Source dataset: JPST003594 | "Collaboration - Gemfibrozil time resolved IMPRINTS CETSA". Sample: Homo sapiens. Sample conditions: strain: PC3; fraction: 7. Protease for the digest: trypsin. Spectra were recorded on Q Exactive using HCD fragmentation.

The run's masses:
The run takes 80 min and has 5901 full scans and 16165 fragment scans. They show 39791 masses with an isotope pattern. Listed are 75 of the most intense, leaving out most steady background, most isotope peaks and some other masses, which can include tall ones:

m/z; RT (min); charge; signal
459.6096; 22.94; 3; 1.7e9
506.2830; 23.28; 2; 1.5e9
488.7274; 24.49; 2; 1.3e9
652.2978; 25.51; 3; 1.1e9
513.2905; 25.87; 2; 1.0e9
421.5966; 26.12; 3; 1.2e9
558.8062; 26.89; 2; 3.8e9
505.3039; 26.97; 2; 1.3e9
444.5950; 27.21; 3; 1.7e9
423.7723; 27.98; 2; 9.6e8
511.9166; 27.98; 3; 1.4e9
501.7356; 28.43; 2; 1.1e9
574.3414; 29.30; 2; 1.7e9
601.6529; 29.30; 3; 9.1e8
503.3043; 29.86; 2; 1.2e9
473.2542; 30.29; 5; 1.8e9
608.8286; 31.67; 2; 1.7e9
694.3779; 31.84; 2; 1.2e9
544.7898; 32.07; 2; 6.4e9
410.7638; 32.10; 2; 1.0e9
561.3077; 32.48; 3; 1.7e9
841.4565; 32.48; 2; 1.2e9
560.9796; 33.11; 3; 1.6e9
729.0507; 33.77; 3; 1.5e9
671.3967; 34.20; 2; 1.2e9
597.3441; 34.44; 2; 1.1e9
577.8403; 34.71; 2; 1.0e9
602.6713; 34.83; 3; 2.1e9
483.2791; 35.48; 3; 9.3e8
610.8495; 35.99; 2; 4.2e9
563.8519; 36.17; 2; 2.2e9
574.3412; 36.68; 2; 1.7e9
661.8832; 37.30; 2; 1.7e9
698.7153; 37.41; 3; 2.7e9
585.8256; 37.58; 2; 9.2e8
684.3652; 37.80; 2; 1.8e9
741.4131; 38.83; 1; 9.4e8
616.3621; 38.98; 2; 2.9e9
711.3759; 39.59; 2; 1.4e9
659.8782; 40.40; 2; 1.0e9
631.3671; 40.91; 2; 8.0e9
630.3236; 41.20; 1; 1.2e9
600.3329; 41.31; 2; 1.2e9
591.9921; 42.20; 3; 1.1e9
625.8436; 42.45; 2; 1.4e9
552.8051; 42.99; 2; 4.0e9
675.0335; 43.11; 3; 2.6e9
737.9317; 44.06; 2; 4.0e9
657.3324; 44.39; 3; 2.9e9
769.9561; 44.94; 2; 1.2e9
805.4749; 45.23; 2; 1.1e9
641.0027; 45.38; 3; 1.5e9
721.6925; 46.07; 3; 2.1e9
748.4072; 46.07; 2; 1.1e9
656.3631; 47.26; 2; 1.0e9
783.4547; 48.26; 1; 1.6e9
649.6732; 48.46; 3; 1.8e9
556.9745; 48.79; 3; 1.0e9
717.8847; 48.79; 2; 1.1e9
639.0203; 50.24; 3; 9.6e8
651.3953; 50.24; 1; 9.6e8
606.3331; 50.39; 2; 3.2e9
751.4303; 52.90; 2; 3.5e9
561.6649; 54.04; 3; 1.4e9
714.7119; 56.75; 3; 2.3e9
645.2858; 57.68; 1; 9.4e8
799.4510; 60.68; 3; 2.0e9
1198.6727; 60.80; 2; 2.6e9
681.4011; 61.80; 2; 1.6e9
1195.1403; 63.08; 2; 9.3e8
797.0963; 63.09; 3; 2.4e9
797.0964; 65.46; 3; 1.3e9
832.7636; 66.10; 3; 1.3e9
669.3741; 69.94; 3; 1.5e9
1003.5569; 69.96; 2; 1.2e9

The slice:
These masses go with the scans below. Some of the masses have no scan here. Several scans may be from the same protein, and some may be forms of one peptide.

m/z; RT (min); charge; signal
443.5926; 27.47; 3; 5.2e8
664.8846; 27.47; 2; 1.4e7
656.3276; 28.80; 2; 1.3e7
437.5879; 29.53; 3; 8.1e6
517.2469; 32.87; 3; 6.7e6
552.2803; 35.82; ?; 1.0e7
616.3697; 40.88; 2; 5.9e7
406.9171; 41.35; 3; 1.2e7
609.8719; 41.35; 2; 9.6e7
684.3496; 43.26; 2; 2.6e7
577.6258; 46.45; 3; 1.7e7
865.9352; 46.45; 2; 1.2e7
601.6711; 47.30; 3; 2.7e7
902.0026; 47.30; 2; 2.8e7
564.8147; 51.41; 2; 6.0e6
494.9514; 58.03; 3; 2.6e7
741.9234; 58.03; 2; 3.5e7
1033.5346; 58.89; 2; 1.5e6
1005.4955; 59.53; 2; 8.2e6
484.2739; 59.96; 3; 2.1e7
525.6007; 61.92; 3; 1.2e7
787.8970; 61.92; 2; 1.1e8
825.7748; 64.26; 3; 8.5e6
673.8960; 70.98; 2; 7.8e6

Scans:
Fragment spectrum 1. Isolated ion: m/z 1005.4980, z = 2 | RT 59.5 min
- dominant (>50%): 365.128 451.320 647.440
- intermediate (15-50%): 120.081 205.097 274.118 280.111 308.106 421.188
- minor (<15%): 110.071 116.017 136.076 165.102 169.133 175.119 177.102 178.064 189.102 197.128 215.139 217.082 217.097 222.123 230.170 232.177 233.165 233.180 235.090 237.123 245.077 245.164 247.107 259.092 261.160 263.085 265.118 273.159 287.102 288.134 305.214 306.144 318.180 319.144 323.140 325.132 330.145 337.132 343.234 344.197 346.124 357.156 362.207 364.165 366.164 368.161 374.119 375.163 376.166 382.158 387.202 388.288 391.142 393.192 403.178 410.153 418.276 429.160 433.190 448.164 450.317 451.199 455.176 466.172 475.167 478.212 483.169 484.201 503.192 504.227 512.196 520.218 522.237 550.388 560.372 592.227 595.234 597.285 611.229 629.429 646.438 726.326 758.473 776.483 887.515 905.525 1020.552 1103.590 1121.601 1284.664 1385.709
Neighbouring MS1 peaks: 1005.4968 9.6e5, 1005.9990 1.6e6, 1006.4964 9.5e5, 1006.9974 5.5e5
Sequences that fit: {"GFC[Carbamidomethyl]FITYTDEEPVK[TMTpro]": "almost certain, 99%"}
From: Heterogeneous nuclear ribonucleoprotein D-like (HNRNPDL, O14979)
Peak assignments:
- 451.320: y1
- 550.388: y2
- 647.440: y3
- 776.483: y4
- 905.525: y5
- 1020.552: y6
- 1121.601: y7
- 1284.664: y8
- 1385.709: y9
- 205.097: b2
- 365.128: b3
- 512.196: b4
- 726.326: b6
- 629.429: y3-H2O
- 758.473: y4-H2O
- 887.515: y5-H2O
- 1103.590: y7-H2O
- 177.102: a2
- 337.132: a3
- 484.201: a4
- 169.133: int. PV-CO
- 197.128: int. PV
- 215.139: int. IT
- 217.082: int. TD
- 233.165: int. FI-CO
- 237.123: int. TY-CO
- 245.077: int. DE
- 247.107: int. TY-H2O
- 259.092: int. EE
- 261.160: int. FI
- 265.118: int. TY
- 280.111: int. FC[Carbamidomethyl]-CO
- 308.106: int. FC[Carbamidomethyl]
- 344.197: int. FIT-H2O
- 346.124: int. TDE
- 362.207: int. FIT
- 366.164: int. TYT
- 374.119: int. DEE
- 421.188: int. C[Carbamidomethyl]FI
- 455.176: int. FC[Carbamidomethyl]F
- 475.167: int. TDEE
- 522.237: int. C[Carbamidomethyl]FIT
- 120.081: immonium F
- 136.076: immonium Y
- 305.214: cleaved tag

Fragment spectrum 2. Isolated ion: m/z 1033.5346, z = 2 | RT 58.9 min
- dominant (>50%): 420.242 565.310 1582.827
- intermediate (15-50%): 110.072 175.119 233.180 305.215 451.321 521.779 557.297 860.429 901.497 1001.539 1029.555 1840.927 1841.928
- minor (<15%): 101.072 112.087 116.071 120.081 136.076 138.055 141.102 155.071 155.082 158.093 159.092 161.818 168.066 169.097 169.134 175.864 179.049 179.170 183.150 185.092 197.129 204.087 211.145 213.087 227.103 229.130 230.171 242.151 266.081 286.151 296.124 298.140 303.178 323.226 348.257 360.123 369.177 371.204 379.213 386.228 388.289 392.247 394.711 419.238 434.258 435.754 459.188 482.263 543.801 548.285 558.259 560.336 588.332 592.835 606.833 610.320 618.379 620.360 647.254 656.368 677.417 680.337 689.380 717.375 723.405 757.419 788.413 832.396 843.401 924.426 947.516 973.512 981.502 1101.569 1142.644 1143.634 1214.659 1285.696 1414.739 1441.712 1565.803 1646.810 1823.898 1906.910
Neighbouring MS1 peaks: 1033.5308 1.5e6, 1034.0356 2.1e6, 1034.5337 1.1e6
Sequences that fit: {"[TMTpro]-DPAEALQLPM[Oxidation]DYVQR": "almost certain, 99%"}
From: Phenylalanine--tRNA ligase alpha subunit (FARSA, Q9Y285)
Peak assignments:
- 175.119: y1
- 303.178: y2
- 565.310: y4
- 680.337: y5
- 924.426: y7
- 1646.810: y14
- 420.242: b1
- 588.332: b3
- 717.375: b4
- 788.413: b5
- 901.497: b6
- 1029.555: b7
- 1142.644: b8
- 158.093: y1-NH3
- 286.151: y2-NH3
- 548.285: y4-NH3
- 860.429: y7-CH4SO
- 973.512: y8-CH4SO
- 1101.569: y9-CH4SO
- 1214.659: y10-CH4SO
- 1285.696: y11-CH4SO
- 1414.739: y12-CH4SO
- 1582.827: y14-CH4SO
- 392.247: a1
- 560.336: a3
- 689.380: a4
- 1001.539: parent-CH4SO++
- 298.140: int. PAE
- 360.123: int. PM[Oxidation]D
- 369.177: int. PAEA
- 482.263: int. PAEAL
- 610.320: int. PAEALQ
- 101.072: immonium Q
- 112.087: immonium R-NH3
- 136.076: immonium Y
- 305.215: cleaved tag

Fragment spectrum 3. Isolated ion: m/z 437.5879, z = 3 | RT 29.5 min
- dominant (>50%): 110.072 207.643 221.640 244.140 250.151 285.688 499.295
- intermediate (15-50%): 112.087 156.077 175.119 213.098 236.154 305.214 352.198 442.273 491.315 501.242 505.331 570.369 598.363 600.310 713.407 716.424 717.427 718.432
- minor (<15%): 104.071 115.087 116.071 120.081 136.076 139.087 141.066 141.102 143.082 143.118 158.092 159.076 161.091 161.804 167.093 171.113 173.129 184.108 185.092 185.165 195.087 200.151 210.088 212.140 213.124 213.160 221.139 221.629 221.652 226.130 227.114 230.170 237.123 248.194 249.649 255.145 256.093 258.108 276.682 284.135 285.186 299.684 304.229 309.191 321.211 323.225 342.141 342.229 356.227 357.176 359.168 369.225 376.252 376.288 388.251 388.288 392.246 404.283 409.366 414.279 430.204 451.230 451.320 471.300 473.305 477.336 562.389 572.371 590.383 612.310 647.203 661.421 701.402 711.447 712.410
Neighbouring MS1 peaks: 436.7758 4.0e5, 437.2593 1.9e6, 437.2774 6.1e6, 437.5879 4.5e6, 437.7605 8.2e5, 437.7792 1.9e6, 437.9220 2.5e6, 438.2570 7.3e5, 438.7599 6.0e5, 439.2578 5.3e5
Sequences that fit: {"[TMTpro]-HGVIVAADS[Dehydrated]R": "highly likely, 90%"}
From: Proteasome subunit beta type-5 (PSMB5, P28074)
Peak assignments:
- 175.119: y1
- 244.140: y2
- 359.168: y3
- 430.204: y4
- 501.242: y5
- 600.310: y6
- 442.273: b1
- 221.640: b1++
- 499.295: b2
- 250.151: b2++
- 598.363: b3
- 299.684: b3++
- 711.447: b4
- 356.227: b4++
- 158.092: y1-NH3
- 226.130: y2-H2O
- 227.114: y2-NH3
- 342.141: y3-NH3
- 414.279: a1
- 471.300: a2
- 570.369: a3
- 115.087: int. AA-CO
- 143.082: int. AA
- 143.118: int. VA-CO
- 171.113: int. VA
- 185.165: int. VI-CO
- 213.160: int. VI
- 256.093: int. ADS[Dehydrated]
- 258.108: int. AAD
- 357.176: int. VAAD
- 110.072: immonium H
- 112.087: immonium R-NH3
- 305.214: cleaved tag

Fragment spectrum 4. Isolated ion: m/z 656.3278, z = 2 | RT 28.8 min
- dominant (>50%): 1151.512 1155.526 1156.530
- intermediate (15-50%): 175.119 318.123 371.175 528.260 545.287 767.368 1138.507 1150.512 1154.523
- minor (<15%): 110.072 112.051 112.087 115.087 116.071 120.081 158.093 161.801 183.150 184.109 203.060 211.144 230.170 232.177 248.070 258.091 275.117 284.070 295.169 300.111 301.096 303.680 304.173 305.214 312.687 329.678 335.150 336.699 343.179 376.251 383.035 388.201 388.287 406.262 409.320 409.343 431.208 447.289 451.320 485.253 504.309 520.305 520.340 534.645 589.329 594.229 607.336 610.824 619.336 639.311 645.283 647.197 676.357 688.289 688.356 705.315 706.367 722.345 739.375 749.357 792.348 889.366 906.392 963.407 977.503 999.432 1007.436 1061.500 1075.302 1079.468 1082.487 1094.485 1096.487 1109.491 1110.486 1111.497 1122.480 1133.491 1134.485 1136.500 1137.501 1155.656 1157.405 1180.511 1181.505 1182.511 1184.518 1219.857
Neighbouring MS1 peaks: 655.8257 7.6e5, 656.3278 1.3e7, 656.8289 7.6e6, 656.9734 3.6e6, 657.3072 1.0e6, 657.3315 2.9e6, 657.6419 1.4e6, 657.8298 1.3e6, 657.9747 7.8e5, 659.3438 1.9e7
Sequences that fit: {"[TMTpro]-TNSC[Carbamidomethyl]PLC[Carbamidomethyl]R": "almost certain, 99%"}
From: E3 ubiquitin-protein ligase RNF181 (RNF181, Q9P0P0)
Peak assignments:
- 175.119: y1
- 335.150: y2
- 545.287: y4
- 705.315: y5
- 792.348: y6
- 906.392: y7
- 406.262: b1
- 520.305: b2
- 607.336: b3
- 767.368: b4
- 977.503: b6
- 158.093: y1-NH3
- 318.123: y2-NH3
- 431.208: y3-NH3
- 528.260: y4-NH3
- 688.289: y5-NH3
- 889.366: y7-NH3
- 589.329: b3-H2O
- 749.357: b4-H2O
- 739.375: a4
- 371.175: int. C[Carbamidomethyl]PL
- 112.087: immonium R-NH3
- 305.214: cleaved tag

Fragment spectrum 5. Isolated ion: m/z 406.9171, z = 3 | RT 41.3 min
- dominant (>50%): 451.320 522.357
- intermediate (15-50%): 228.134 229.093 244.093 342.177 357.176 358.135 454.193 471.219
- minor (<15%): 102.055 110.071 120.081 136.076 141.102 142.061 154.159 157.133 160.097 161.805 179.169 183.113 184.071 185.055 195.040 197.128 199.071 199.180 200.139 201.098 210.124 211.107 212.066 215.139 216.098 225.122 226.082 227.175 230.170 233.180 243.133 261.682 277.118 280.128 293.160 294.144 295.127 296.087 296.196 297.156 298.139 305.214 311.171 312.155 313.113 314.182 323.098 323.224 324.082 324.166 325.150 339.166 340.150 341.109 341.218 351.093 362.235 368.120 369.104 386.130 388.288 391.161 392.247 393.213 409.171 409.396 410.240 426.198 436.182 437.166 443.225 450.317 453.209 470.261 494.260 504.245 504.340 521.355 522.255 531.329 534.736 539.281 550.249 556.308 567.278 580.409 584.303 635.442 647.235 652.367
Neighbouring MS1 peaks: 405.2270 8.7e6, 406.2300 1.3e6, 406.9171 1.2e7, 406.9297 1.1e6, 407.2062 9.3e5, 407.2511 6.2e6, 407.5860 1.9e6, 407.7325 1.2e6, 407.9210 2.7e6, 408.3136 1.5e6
Sequences that fit: {"LNNELLAK[TMTpro]": "almost certain, 99%"}
From: Alpha-1-antiproteinase (SERPINA1, P34955, Bos taurus), a common contaminant
Peak assignments:
- 451.320: y1
- 522.357: y2
- 261.682: y2++
- 635.442: y3
- 228.134: b2
- 342.177: b3
- 471.219: b4
- 584.303: b5
- 210.124: b2-H2O
- 211.107: b2-NH3
- 324.166: b3-H2O
- 325.150: b3-NH3
- 453.209: b4-H2O
- 454.193: b4-NH3
- 567.278: b5-NH3
- 200.139: a2
- 314.182: a3
- 443.225: a4
- 556.308: a5
- 199.180: int. LL-CO
- 201.098: int. NN-CO
- 215.139: int. EL-CO
- 216.098: int. NE-CO
- 225.122: int. EL-H2O
- 226.082: int. NE-H2O
- 227.175: int. LL
- 229.093: int. NN
- 243.133: int. EL
- 244.093: int. NE
- 339.166: int. NEL-H2O
- 357.176: int. NEL
- 358.135: int. NNE
- 470.261: int. NELL
- 102.055: immonium E
- 305.214: cleaved tag

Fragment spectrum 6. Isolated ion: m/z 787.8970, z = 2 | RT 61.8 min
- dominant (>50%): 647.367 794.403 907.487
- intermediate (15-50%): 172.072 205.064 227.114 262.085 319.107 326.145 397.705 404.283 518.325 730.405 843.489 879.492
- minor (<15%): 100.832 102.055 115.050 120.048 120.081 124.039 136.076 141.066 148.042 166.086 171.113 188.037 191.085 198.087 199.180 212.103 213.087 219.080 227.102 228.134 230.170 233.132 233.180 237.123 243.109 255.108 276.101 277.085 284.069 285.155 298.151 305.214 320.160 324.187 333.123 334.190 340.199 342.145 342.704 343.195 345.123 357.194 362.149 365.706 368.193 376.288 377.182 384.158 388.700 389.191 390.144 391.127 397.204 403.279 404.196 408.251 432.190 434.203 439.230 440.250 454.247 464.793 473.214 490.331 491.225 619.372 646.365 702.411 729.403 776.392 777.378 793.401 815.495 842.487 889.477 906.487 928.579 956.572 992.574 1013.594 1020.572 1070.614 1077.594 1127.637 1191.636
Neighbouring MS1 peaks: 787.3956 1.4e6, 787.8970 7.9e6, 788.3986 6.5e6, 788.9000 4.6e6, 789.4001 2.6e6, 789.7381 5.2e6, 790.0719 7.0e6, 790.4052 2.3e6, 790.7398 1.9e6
Sequences that fit: {"[TMTpro]-VNEM[Oxidation]IIGGGMAY": "almost certain, 99%"}
From: Phosphoglycerate kinase 2 (PGK2, P07205)
Peak assignments:
- 384.158: y3
- 404.283: b1
- 518.325: b2
- 647.367: b3
- 794.403: b4
- 907.487: b5
- 1020.572: b6
- 1077.594: b7
- 1191.636: b9
- 730.405: b4-CH4SO
- 776.392: b4-H2O
- 777.378: b4-NH3
- 843.489: b5-CH4SO
- 889.477: b5-H2O
- 956.572: b6-CH4SO
- 1013.594: b7-CH4SO
- 1070.614: b8-CH4SO
- 1127.637: b9-CH4SO
- 376.288: a1
- 490.331: a2
- 619.372: a3
- 879.492: a5
- 992.574: a6
- 172.072: int. GGG
- 228.134: int. IGG
- 285.155: int. IGGG
- 391.127: int. NEM[Oxidation]
- 102.055: immonium E
- 136.076: immonium Y
- 305.214: cleaved tag

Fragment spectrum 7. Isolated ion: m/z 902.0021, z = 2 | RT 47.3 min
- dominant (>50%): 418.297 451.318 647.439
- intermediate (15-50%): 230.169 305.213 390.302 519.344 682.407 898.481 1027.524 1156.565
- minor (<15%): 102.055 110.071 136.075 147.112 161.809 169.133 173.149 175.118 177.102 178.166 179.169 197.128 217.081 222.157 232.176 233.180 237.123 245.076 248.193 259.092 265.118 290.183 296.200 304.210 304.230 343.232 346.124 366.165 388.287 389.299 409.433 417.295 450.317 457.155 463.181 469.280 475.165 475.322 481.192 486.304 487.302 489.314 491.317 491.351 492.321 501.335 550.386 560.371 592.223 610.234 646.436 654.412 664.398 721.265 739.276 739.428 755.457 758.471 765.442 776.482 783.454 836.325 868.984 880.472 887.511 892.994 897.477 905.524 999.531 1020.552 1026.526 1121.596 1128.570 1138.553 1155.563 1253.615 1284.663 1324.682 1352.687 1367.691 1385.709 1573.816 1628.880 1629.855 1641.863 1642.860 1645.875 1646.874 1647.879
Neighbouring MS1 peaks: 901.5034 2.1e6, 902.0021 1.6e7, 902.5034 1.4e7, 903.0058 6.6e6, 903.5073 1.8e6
Relative to scan 1, this peptide measures about 206.99 Da lighter. Recurring here: scan 1's y2, y3, y4, y5, y6, y7, y8 and y9. Shifted by that mass: that scan's b6 to 519.344 (b2 here).
Sequences that fit: {"[TMTpro]-ITYTDEEPVK[TMTpro]": "almost certain, 99%"}
From: Heterogeneous nuclear ribonucleoprotein D-like (HNRNPDL, O14979)
Peak assignments:
- 451.318: y1
- 550.386: y2
- 647.439: y3
- 776.482: y4
- 905.524: y5
- 1020.552: y6
- 1121.596: y7
- 1284.663: y8
- 1385.709: y9
- 418.297: b1
- 519.344: b2
- 682.407: b3
- 783.454: b4
- 898.481: b5
- 1027.524: b6
- 1156.565: b7
- 1253.615: b8
- 1352.687: b9
- 758.471: y4-H2O
- 887.511: y5-H2O
- 1367.691: y9-H2O
- 501.335: b2-H2O
- 664.398: b3-H2O
- 765.442: b4-H2O
- 880.472: b5-H2O
- 1138.553: b7-H2O
- 390.302: a1
- 491.351: a2
- 654.412: a3
- 755.457: a4
- 999.531: a6
- 1128.570: a7
- 892.994: parent-H2O++
- 169.133: int. PV-CO
- 197.128: int. PV
- 217.081: int. TD
- 237.123: int. TY-CO
- 245.076: int. DE
- 259.092: int. EE
- 265.118: int. TY
- 346.124: int. TDE
- 366.165: int. TYT
- 475.165: int. TDEE
- 481.192: int. TYTD
- 102.055: immonium E
- 136.075: immonium Y
- 305.213: cleaved tag

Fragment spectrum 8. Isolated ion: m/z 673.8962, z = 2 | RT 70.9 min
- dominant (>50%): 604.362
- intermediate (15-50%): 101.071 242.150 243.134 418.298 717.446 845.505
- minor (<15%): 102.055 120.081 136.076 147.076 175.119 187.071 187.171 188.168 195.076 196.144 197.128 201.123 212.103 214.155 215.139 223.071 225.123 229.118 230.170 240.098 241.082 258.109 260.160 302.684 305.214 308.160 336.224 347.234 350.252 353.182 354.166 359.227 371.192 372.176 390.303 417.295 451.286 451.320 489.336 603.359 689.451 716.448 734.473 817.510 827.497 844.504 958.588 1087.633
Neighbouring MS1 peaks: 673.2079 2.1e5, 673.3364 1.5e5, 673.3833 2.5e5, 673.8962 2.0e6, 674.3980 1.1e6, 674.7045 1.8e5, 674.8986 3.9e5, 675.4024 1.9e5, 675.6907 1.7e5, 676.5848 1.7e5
Sequences that fit: {"[TMTpro]-LADIQIEQL": "almost certain, 99%"}
From: Prefoldin subunit 1 (PFDN1, O60925)
Peak assignments:
- 260.160: y2
- 418.298: b1
- 489.336: b2
- 604.362: b3
- 717.446: b4
- 845.505: b5
- 958.588: b6
- 1087.633: b7
- 242.150: y2-H2O
- 243.134: y2-NH3
- 371.192: y3-H2O
- 372.176: y3-NH3
- 827.497: b5-H2O
- 390.303: a1
- 689.451: a4
- 817.510: a5
- 187.071: int. AD
- 201.123: int. DI-CO
- 229.118: int. DI
- 240.098: int. EQ-H2O
- 258.109: int. EQ
- 101.071: immonium Q
- 102.055: immonium E
- 305.214: cleaved tag

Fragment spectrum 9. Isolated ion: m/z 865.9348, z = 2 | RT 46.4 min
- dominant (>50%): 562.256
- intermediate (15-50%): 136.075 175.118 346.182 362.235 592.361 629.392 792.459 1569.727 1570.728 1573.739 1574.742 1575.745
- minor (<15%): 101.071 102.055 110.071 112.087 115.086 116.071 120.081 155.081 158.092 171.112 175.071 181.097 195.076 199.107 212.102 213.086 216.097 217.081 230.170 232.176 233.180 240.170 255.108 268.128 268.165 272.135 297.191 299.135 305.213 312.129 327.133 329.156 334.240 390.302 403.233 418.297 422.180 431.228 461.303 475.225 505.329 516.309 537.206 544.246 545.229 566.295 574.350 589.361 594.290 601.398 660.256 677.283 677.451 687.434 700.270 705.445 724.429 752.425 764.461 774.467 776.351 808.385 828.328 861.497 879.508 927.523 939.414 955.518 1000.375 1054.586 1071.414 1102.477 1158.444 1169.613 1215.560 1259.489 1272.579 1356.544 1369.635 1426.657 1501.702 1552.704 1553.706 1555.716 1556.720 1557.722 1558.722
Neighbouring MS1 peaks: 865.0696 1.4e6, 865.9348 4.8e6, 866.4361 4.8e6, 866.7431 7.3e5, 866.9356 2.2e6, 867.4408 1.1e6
Sequences that fit: {"[TMTpro]-GPGLYYVDSEGNR": "almost certain, 99%"}
From: Proteasome subunit beta type-5 (PSMB5, P28074)
Peak assignments:
- 175.118: y1
- 346.182: y3
- 475.225: y4
- 562.256: y5
- 677.283: y6
- 776.351: y7
- 939.414: y8
- 1102.477: y9
- 1215.560: y10
- 1272.579: y11
- 1369.635: y12
- 362.235: b1
- 516.309: b3
- 629.392: b4
- 792.459: b5
- 955.518: b6
- 1054.586: b7
- 1169.613: b8
- 158.092: y1-NH3
- 272.135: y2-NH3
- 329.156: y3-NH3
- 544.246: y5-H2O
- 545.229: y5-NH3
- 660.256: y6-NH3
- 334.240: a1
- 601.398: a4
- 764.461: a5
- 927.523: a6
- 155.081: int. PG
- 171.112: int. GL
- 217.081: int. SE
- 268.165: int. PGL
- 327.133: int. YY
- 431.228: int. PGLY
- 594.290: int. PGLYY
- 102.055: immonium E
- 112.087: immonium R-NH3
- 136.075: immonium Y
- 305.213: cleaved tag

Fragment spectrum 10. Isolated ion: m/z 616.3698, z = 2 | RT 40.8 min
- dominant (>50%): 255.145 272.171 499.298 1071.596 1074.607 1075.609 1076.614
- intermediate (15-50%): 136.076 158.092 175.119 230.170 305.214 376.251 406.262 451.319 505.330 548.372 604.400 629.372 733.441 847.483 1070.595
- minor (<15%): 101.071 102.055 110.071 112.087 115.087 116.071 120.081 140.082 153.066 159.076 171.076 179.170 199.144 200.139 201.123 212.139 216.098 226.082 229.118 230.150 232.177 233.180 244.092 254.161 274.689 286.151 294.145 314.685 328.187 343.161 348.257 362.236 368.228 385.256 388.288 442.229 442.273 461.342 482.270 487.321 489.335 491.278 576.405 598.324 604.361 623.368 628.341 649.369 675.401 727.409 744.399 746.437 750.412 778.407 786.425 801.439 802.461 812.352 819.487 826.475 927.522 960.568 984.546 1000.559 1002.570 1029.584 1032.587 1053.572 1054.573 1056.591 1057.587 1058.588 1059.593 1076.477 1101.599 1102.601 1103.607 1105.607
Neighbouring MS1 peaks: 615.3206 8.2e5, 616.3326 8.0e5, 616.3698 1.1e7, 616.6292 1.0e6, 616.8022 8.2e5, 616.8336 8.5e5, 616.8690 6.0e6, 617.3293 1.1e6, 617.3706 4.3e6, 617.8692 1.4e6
Sequences that fit: {"[TMTpro]-TVVENLPR": "almost certain, 99%"}
From: E3 ubiquitin-protein ligase RNF181 (RNF181, Q9P0P0)
Peak assignments:
- 175.119: y1
- 272.171: y2
- 385.256: y3
- 499.298: y4
- 628.341: y5
- 727.409: y6
- 826.475: y7
- 406.262: b1
- 505.330: b2
- 604.400: b3
- 733.441: b4
- 847.483: b5
- 960.568: b6
- 158.092: y1-NH3
- 254.161: y2-H2O
- 255.145: y2-NH3
- 368.228: y3-NH3
- 482.270: y4-NH3
- 487.321: b2-H2O
- 576.405: a3
- 819.487: a5
- 328.187: int. VVE
- 343.161: int. VEN
- 442.229: int. VVEN
- 102.055: immonium E
- 112.087: immonium R-NH3
- 305.214: cleaved tag

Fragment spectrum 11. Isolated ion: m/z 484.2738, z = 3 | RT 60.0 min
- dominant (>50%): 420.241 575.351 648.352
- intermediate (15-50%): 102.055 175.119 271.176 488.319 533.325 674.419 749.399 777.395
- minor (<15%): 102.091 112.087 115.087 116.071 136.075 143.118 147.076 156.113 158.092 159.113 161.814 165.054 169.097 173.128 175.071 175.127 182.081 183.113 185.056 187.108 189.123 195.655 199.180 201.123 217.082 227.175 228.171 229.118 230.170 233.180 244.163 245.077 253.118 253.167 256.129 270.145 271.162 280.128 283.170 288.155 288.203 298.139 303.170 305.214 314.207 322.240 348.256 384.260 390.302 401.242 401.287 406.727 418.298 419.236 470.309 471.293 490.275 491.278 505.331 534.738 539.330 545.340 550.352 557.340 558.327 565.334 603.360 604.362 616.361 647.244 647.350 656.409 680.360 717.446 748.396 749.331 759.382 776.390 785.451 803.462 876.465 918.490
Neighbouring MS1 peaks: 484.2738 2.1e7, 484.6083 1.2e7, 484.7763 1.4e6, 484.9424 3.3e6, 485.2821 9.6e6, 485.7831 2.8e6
Sequences that fit: {"[TMTpro]-DIDEVSSLLR": "almost certain, 99%"}
From: T-complex protein 1 subunit theta (CCT8, P50990)
Peak assignments:
- 175.119: y1
- 288.203: y2
- 401.287: y3
- 488.319: y4
- 575.351: y5
- 674.419: y6
- 803.462: y7
- 918.490: y8
- 420.241: b1
- 533.325: b2
- 648.352: b3
- 777.395: b4
- 876.465: b5
- 158.092: y1-NH3
- 271.176: y2-NH3
- 384.260: y3-NH3
- 470.309: y4-H2O
- 471.293: y4-NH3
- 557.340: y5-H2O
- 558.327: y5-NH3
- 656.409: y6-H2O
- 785.451: y7-H2O
- 759.382: b4-H2O
- 505.331: a2
- 749.399: a4
- 147.076: int. SS-CO
- 159.113: int. VS-CO
- 169.097: int. VS-H2O
- 173.128: int. SL-CO
- 175.071: int. SS
- 183.113: int. SL-H2O
- 187.108: int. VS
- 199.180: int. LL-CO
- 201.123: int. SL
- 217.082: int. DE-CO
- 227.175: int. LL
- 229.118: int. ID
- 245.077: int. DE
- 270.145: int. SSL-H2O
- 288.155: int. SSL
- 314.207: int. SLL
- 401.242: int. SSLL
- 102.055: immonium E
- 112.087: immonium R-NH3
- 305.214: cleaved tag

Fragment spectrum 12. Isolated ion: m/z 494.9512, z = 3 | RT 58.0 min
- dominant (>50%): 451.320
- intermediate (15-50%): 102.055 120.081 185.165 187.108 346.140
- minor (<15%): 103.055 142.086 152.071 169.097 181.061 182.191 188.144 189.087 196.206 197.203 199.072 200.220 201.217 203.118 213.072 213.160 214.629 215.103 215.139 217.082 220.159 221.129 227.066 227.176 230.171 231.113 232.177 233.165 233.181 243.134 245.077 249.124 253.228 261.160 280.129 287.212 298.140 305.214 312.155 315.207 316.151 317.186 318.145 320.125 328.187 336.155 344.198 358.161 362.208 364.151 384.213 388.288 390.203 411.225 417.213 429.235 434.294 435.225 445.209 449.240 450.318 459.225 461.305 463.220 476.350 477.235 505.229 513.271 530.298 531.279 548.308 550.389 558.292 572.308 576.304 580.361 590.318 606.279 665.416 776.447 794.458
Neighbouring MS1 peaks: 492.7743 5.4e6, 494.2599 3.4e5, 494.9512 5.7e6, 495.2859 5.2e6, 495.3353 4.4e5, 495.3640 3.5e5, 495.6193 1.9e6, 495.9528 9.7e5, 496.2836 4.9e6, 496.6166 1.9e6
Sequences that fit: {"LVDTFLEDVK[TMTpro]": "almost certain, 99%"}
From: Alpha-1-antiproteinase (SERPINA1, P34955, Bos taurus), a common contaminant
Peak assignments:
- 451.320: y1
- 550.389: y2
- 665.416: y3
- 794.458: y4
- 213.160: b2
- 328.187: b3
- 429.235: b4
- 576.304: b5
- 434.294: y1-NH3
- 776.447: y4-H2O
- 411.225: b4-H2O
- 558.292: b5-H2O
- 185.165: a2
- 548.308: a5
- 187.108: int. VD-CO
- 189.087: int. DT-CO
- 199.072: int. DT-H2O
- 215.103: int. VD
- 215.139: int. LE-CO
- 217.082: int. DT
- 221.129: int. TF-CO
- 227.066: int. ED-H2O
- 231.113: int. TF-H2O
- 233.165: int. FL-CO
- 243.134: int. LE
- 245.077: int. ED
- 249.124: int. TF
- 261.160: int. FL
- 298.140: int. VDT-H2O
- 316.151: int. VDT
- 344.198: int. TFL-H2O
- 346.140: int. DTF-H2O
- 358.161: int. LED
- 362.208: int. TFL
- 364.151: int. DTF
- 390.203: int. FLE
- 463.220: int. VDTF
- 477.235: int. DTFL
- 505.229: int. FLED
- 102.055: immonium E
- 120.081: immonium F
- 305.214: cleaved tag

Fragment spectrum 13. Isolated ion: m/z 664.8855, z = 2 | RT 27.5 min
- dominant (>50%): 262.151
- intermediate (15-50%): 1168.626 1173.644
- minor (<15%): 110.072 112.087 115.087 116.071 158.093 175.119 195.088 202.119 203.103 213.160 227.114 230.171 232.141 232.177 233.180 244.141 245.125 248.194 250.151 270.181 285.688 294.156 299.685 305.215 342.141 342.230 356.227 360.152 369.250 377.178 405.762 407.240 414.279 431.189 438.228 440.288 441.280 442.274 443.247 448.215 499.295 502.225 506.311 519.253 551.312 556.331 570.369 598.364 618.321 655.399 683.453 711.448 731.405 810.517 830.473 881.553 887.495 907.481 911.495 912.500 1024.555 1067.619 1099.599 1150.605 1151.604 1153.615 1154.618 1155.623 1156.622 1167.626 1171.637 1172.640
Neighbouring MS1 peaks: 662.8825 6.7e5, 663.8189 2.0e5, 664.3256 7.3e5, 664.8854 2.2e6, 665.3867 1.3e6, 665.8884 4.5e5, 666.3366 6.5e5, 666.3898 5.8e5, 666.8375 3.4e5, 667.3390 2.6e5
Relative to scan 3, this peptide measures about 18.01 Da heavier. Shared peaks include that scan's b1, b2, b3, b4 and y1. Moved by the same mass: that scan's y2 to 262.151, y3 to 377.178, y4 to 448.215, y5 to 519.253, y6 to 618.321.
Sequences that fit: {"[TMTpro]-HGVIVAADSR": "almost certain, 99%"}
From: Proteasome subunit beta type-5 (PSMB5, P28074)
Peak assignments:
- 175.119: y1
- 262.151: y2
- 377.178: y3
- 448.215: y4
- 519.253: y5
- 618.321: y6
- 731.405: y7
- 830.473: y8
- 887.495: y9
- 442.274: b1
- 499.295: b2
- 598.364: b3
- 711.448: b4
- 810.517: b5
- 405.762: b5++
- 881.553: b6
- 441.280: b6++
- 1067.619: b8
- 158.093: y1-NH3
- 244.141: y2-H2O
- 245.125: y2-NH3
- 360.152: y3-NH3
- 431.189: y4-NH3
- 502.225: y5-NH3
- 414.279: a1
- 570.369: a3
- 683.453: a4
- 213.160: int. VI
- 270.181: int. GVI
- 369.250: int. GVIV
- 110.072: immonium H
- 112.087: immonium R-NH3
- 305.215: cleaved tag

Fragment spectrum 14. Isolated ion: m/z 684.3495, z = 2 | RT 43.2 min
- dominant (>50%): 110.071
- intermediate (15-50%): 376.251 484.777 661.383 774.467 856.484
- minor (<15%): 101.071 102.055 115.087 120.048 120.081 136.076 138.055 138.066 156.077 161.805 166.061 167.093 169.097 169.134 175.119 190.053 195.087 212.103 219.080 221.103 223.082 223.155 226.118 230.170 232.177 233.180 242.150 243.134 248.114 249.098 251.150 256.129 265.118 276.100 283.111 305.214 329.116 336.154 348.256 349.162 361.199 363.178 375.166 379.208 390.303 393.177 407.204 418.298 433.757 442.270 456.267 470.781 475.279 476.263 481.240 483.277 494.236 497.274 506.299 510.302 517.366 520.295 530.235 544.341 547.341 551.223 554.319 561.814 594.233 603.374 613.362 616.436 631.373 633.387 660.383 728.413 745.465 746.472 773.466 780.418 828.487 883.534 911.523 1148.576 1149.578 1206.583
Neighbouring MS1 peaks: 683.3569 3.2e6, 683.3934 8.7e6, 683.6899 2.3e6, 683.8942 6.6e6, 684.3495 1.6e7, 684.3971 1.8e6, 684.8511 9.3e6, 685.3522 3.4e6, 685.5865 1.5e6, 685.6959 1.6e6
Sequences that fit: {"[TMTpro]-LENLHGAM[Oxidation]Y": "almost certain, 98%"}
From: E3 ubiquitin-protein ligase RNF181 (RNF181, Q9P0P0)
Peak assignments:
- 329.116: y2
- 594.233: y5
- 418.298: b1
- 547.341: b2
- 661.383: b3
- 774.467: b4
- 911.523: b5
- 456.267: b5++
- 484.777: b6++
- 520.295: b7++
- 265.118: y2-CH4SO
- 336.154: y3-CH4SO
- 393.177: y4-CH4SO
- 530.235: y5-CH4SO
- 476.263: b6-NH3++
- 390.303: a1
- 633.387: a3
- 746.472: a4
- 883.534: a5
- 167.093: int. HG-CO
- 195.087: int. HG
- 219.080: int. AM[Oxidation]
- 223.155: int. LH-CO
- 251.150: int. LH
- 276.100: int. GAM[Oxidation]
- 379.208: int. LHGA
- 494.236: int. ENLH
- 102.055: immonium E
- 110.071: immonium H
- 136.076: immonium Y
- 305.214: cleaved tag

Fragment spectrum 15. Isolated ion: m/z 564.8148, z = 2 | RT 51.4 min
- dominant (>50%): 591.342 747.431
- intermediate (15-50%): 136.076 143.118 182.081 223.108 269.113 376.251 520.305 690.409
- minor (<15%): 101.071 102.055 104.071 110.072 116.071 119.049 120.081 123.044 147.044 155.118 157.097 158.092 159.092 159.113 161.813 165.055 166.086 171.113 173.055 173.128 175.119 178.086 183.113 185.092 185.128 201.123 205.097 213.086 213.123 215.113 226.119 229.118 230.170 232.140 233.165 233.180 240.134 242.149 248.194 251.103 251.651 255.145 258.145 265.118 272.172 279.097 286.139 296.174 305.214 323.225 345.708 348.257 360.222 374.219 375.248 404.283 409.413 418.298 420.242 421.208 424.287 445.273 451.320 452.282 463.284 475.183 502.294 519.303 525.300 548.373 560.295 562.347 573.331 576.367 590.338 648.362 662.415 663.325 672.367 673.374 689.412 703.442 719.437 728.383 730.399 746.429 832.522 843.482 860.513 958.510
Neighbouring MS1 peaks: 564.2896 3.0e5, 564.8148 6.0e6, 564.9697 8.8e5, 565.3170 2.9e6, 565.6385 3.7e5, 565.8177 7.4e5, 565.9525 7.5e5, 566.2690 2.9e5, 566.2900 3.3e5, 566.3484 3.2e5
Sequences that fit: {"[TMTpro]-ASGAVGLSY": "almost certain, 99%"}
From: Isovaleryl-CoA dehydrogenase, mitochondrial (IVD, P26440)
Peak assignments:
- 182.081: y1
- 269.113: y2
- 376.251: b1
- 463.284: b2
- 520.305: b3
- 591.342: b4
- 690.409: b5
- 747.431: b6
- 860.513: b7
- 251.103: y2-H2O
- 421.208: y4-H2O
- 445.273: b2-H2O
- 502.294: b3-H2O
- 573.331: b4-H2O
- 348.257: a1
- 662.415: a5
- 719.437: a6
- 832.522: a7
- 143.118: int. AV-CO
- 157.097: int. VG
- 171.113: int. AV
- 173.128: int. LS-CO
- 183.113: int. LS-H2O
- 201.123: int. LS
- 240.134: int. GLS-H2O
- 258.145: int. GLS
- 136.076: immonium Y
- 305.214: cleaved tag

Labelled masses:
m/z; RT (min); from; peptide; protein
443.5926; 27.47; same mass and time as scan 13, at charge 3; [TMTpro]-HGVIVAADSR; PSMB5
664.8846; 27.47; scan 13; [TMTpro]-HGVIVAADSR; PSMB5
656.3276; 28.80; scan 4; [TMTpro]-TNSC[Carbamidomethyl]PLC[Carbamidomethyl]R; RNF181
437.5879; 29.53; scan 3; [TMTpro]-HGVIVAADS[Dehydrated]R; PSMB5
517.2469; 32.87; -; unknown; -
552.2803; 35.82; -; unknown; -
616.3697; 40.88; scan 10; [TMTpro]-TVVENLPR; RNF181
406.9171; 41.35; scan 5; LNNELLAK[TMTpro]; SERPINA1 of Bos taurus, a contaminant
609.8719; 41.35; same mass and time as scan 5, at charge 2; LNNELLAK[TMTpro]; SERPINA1 of Bos taurus, a contaminant
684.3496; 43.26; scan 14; [TMTpro]-LENLHGAM[Oxidation]Y; RNF181
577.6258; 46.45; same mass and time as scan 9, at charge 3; [TMTpro]-GPGLYYVDSEGNR; PSMB5
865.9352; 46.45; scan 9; [TMTpro]-GPGLYYVDSEGNR; PSMB5
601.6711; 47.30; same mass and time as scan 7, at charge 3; [TMTpro]-ITYTDEEPVK[TMTpro]; HNRNPDL
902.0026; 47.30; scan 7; [TMTpro]-ITYTDEEPVK[TMTpro]; HNRNPDL
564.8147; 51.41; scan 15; [TMTpro]-ASGAVGLSY; IVD
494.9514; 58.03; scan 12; LVDTFLEDVK[TMTpro]; SERPINA1 of Bos taurus, a contaminant
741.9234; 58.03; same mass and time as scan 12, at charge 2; LVDTFLEDVK[TMTpro]; SERPINA1 of Bos taurus, a contaminant
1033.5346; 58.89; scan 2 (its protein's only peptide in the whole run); [TMTpro]-DPAEALQLPM[Oxidation]DYVQR; FARSA (rests on one peptide)
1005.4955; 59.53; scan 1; GFC[Carbamidomethyl]FITYTDEEPVK[TMTpro]; HNRNPDL
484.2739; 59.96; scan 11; [TMTpro]-DIDEVSSLLR; CCT8
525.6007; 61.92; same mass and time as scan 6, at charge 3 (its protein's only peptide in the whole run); [TMTpro]-VNEM[Oxidation]IIGGGMAY; PGK2 (rests on one peptide)
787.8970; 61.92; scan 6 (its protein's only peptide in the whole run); [TMTpro]-VNEM[Oxidation]IIGGGMAY; PGK2 (rests on one peptide)
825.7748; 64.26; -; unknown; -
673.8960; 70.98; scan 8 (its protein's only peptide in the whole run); [TMTpro]-LADIQIEQL; PFDN1 (rests on one peptide)

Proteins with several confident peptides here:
- Scans 1 and 7: 2 peptides of Heterogeneous nuclear ribonucleoprotein D-like (HNRNPDL, O14979). These scans cover residues 275-288 of its 420 residues.
- Scans 3, 9 and 13: 2 peptides of Proteasome subunit beta type-5 (PSMB5, P28074). These scans cover residues 69-78 and 167-179 of its 263 residues.
- Scans 4, 10 and 14: 3 peptides of E3 ubiquitin-protein ligase RNF181 (RNF181, Q9P0P0). These scans cover residues 57-64, 110-117 and 144-152 of its 153 residues.
- Scans 5 and 12: 2 peptides of Alpha-1-antiproteinase (SERPINA1, P34955, Bos taurus), a common contaminant. These scans cover residues 148-157 and 289-296 of its 416 residues.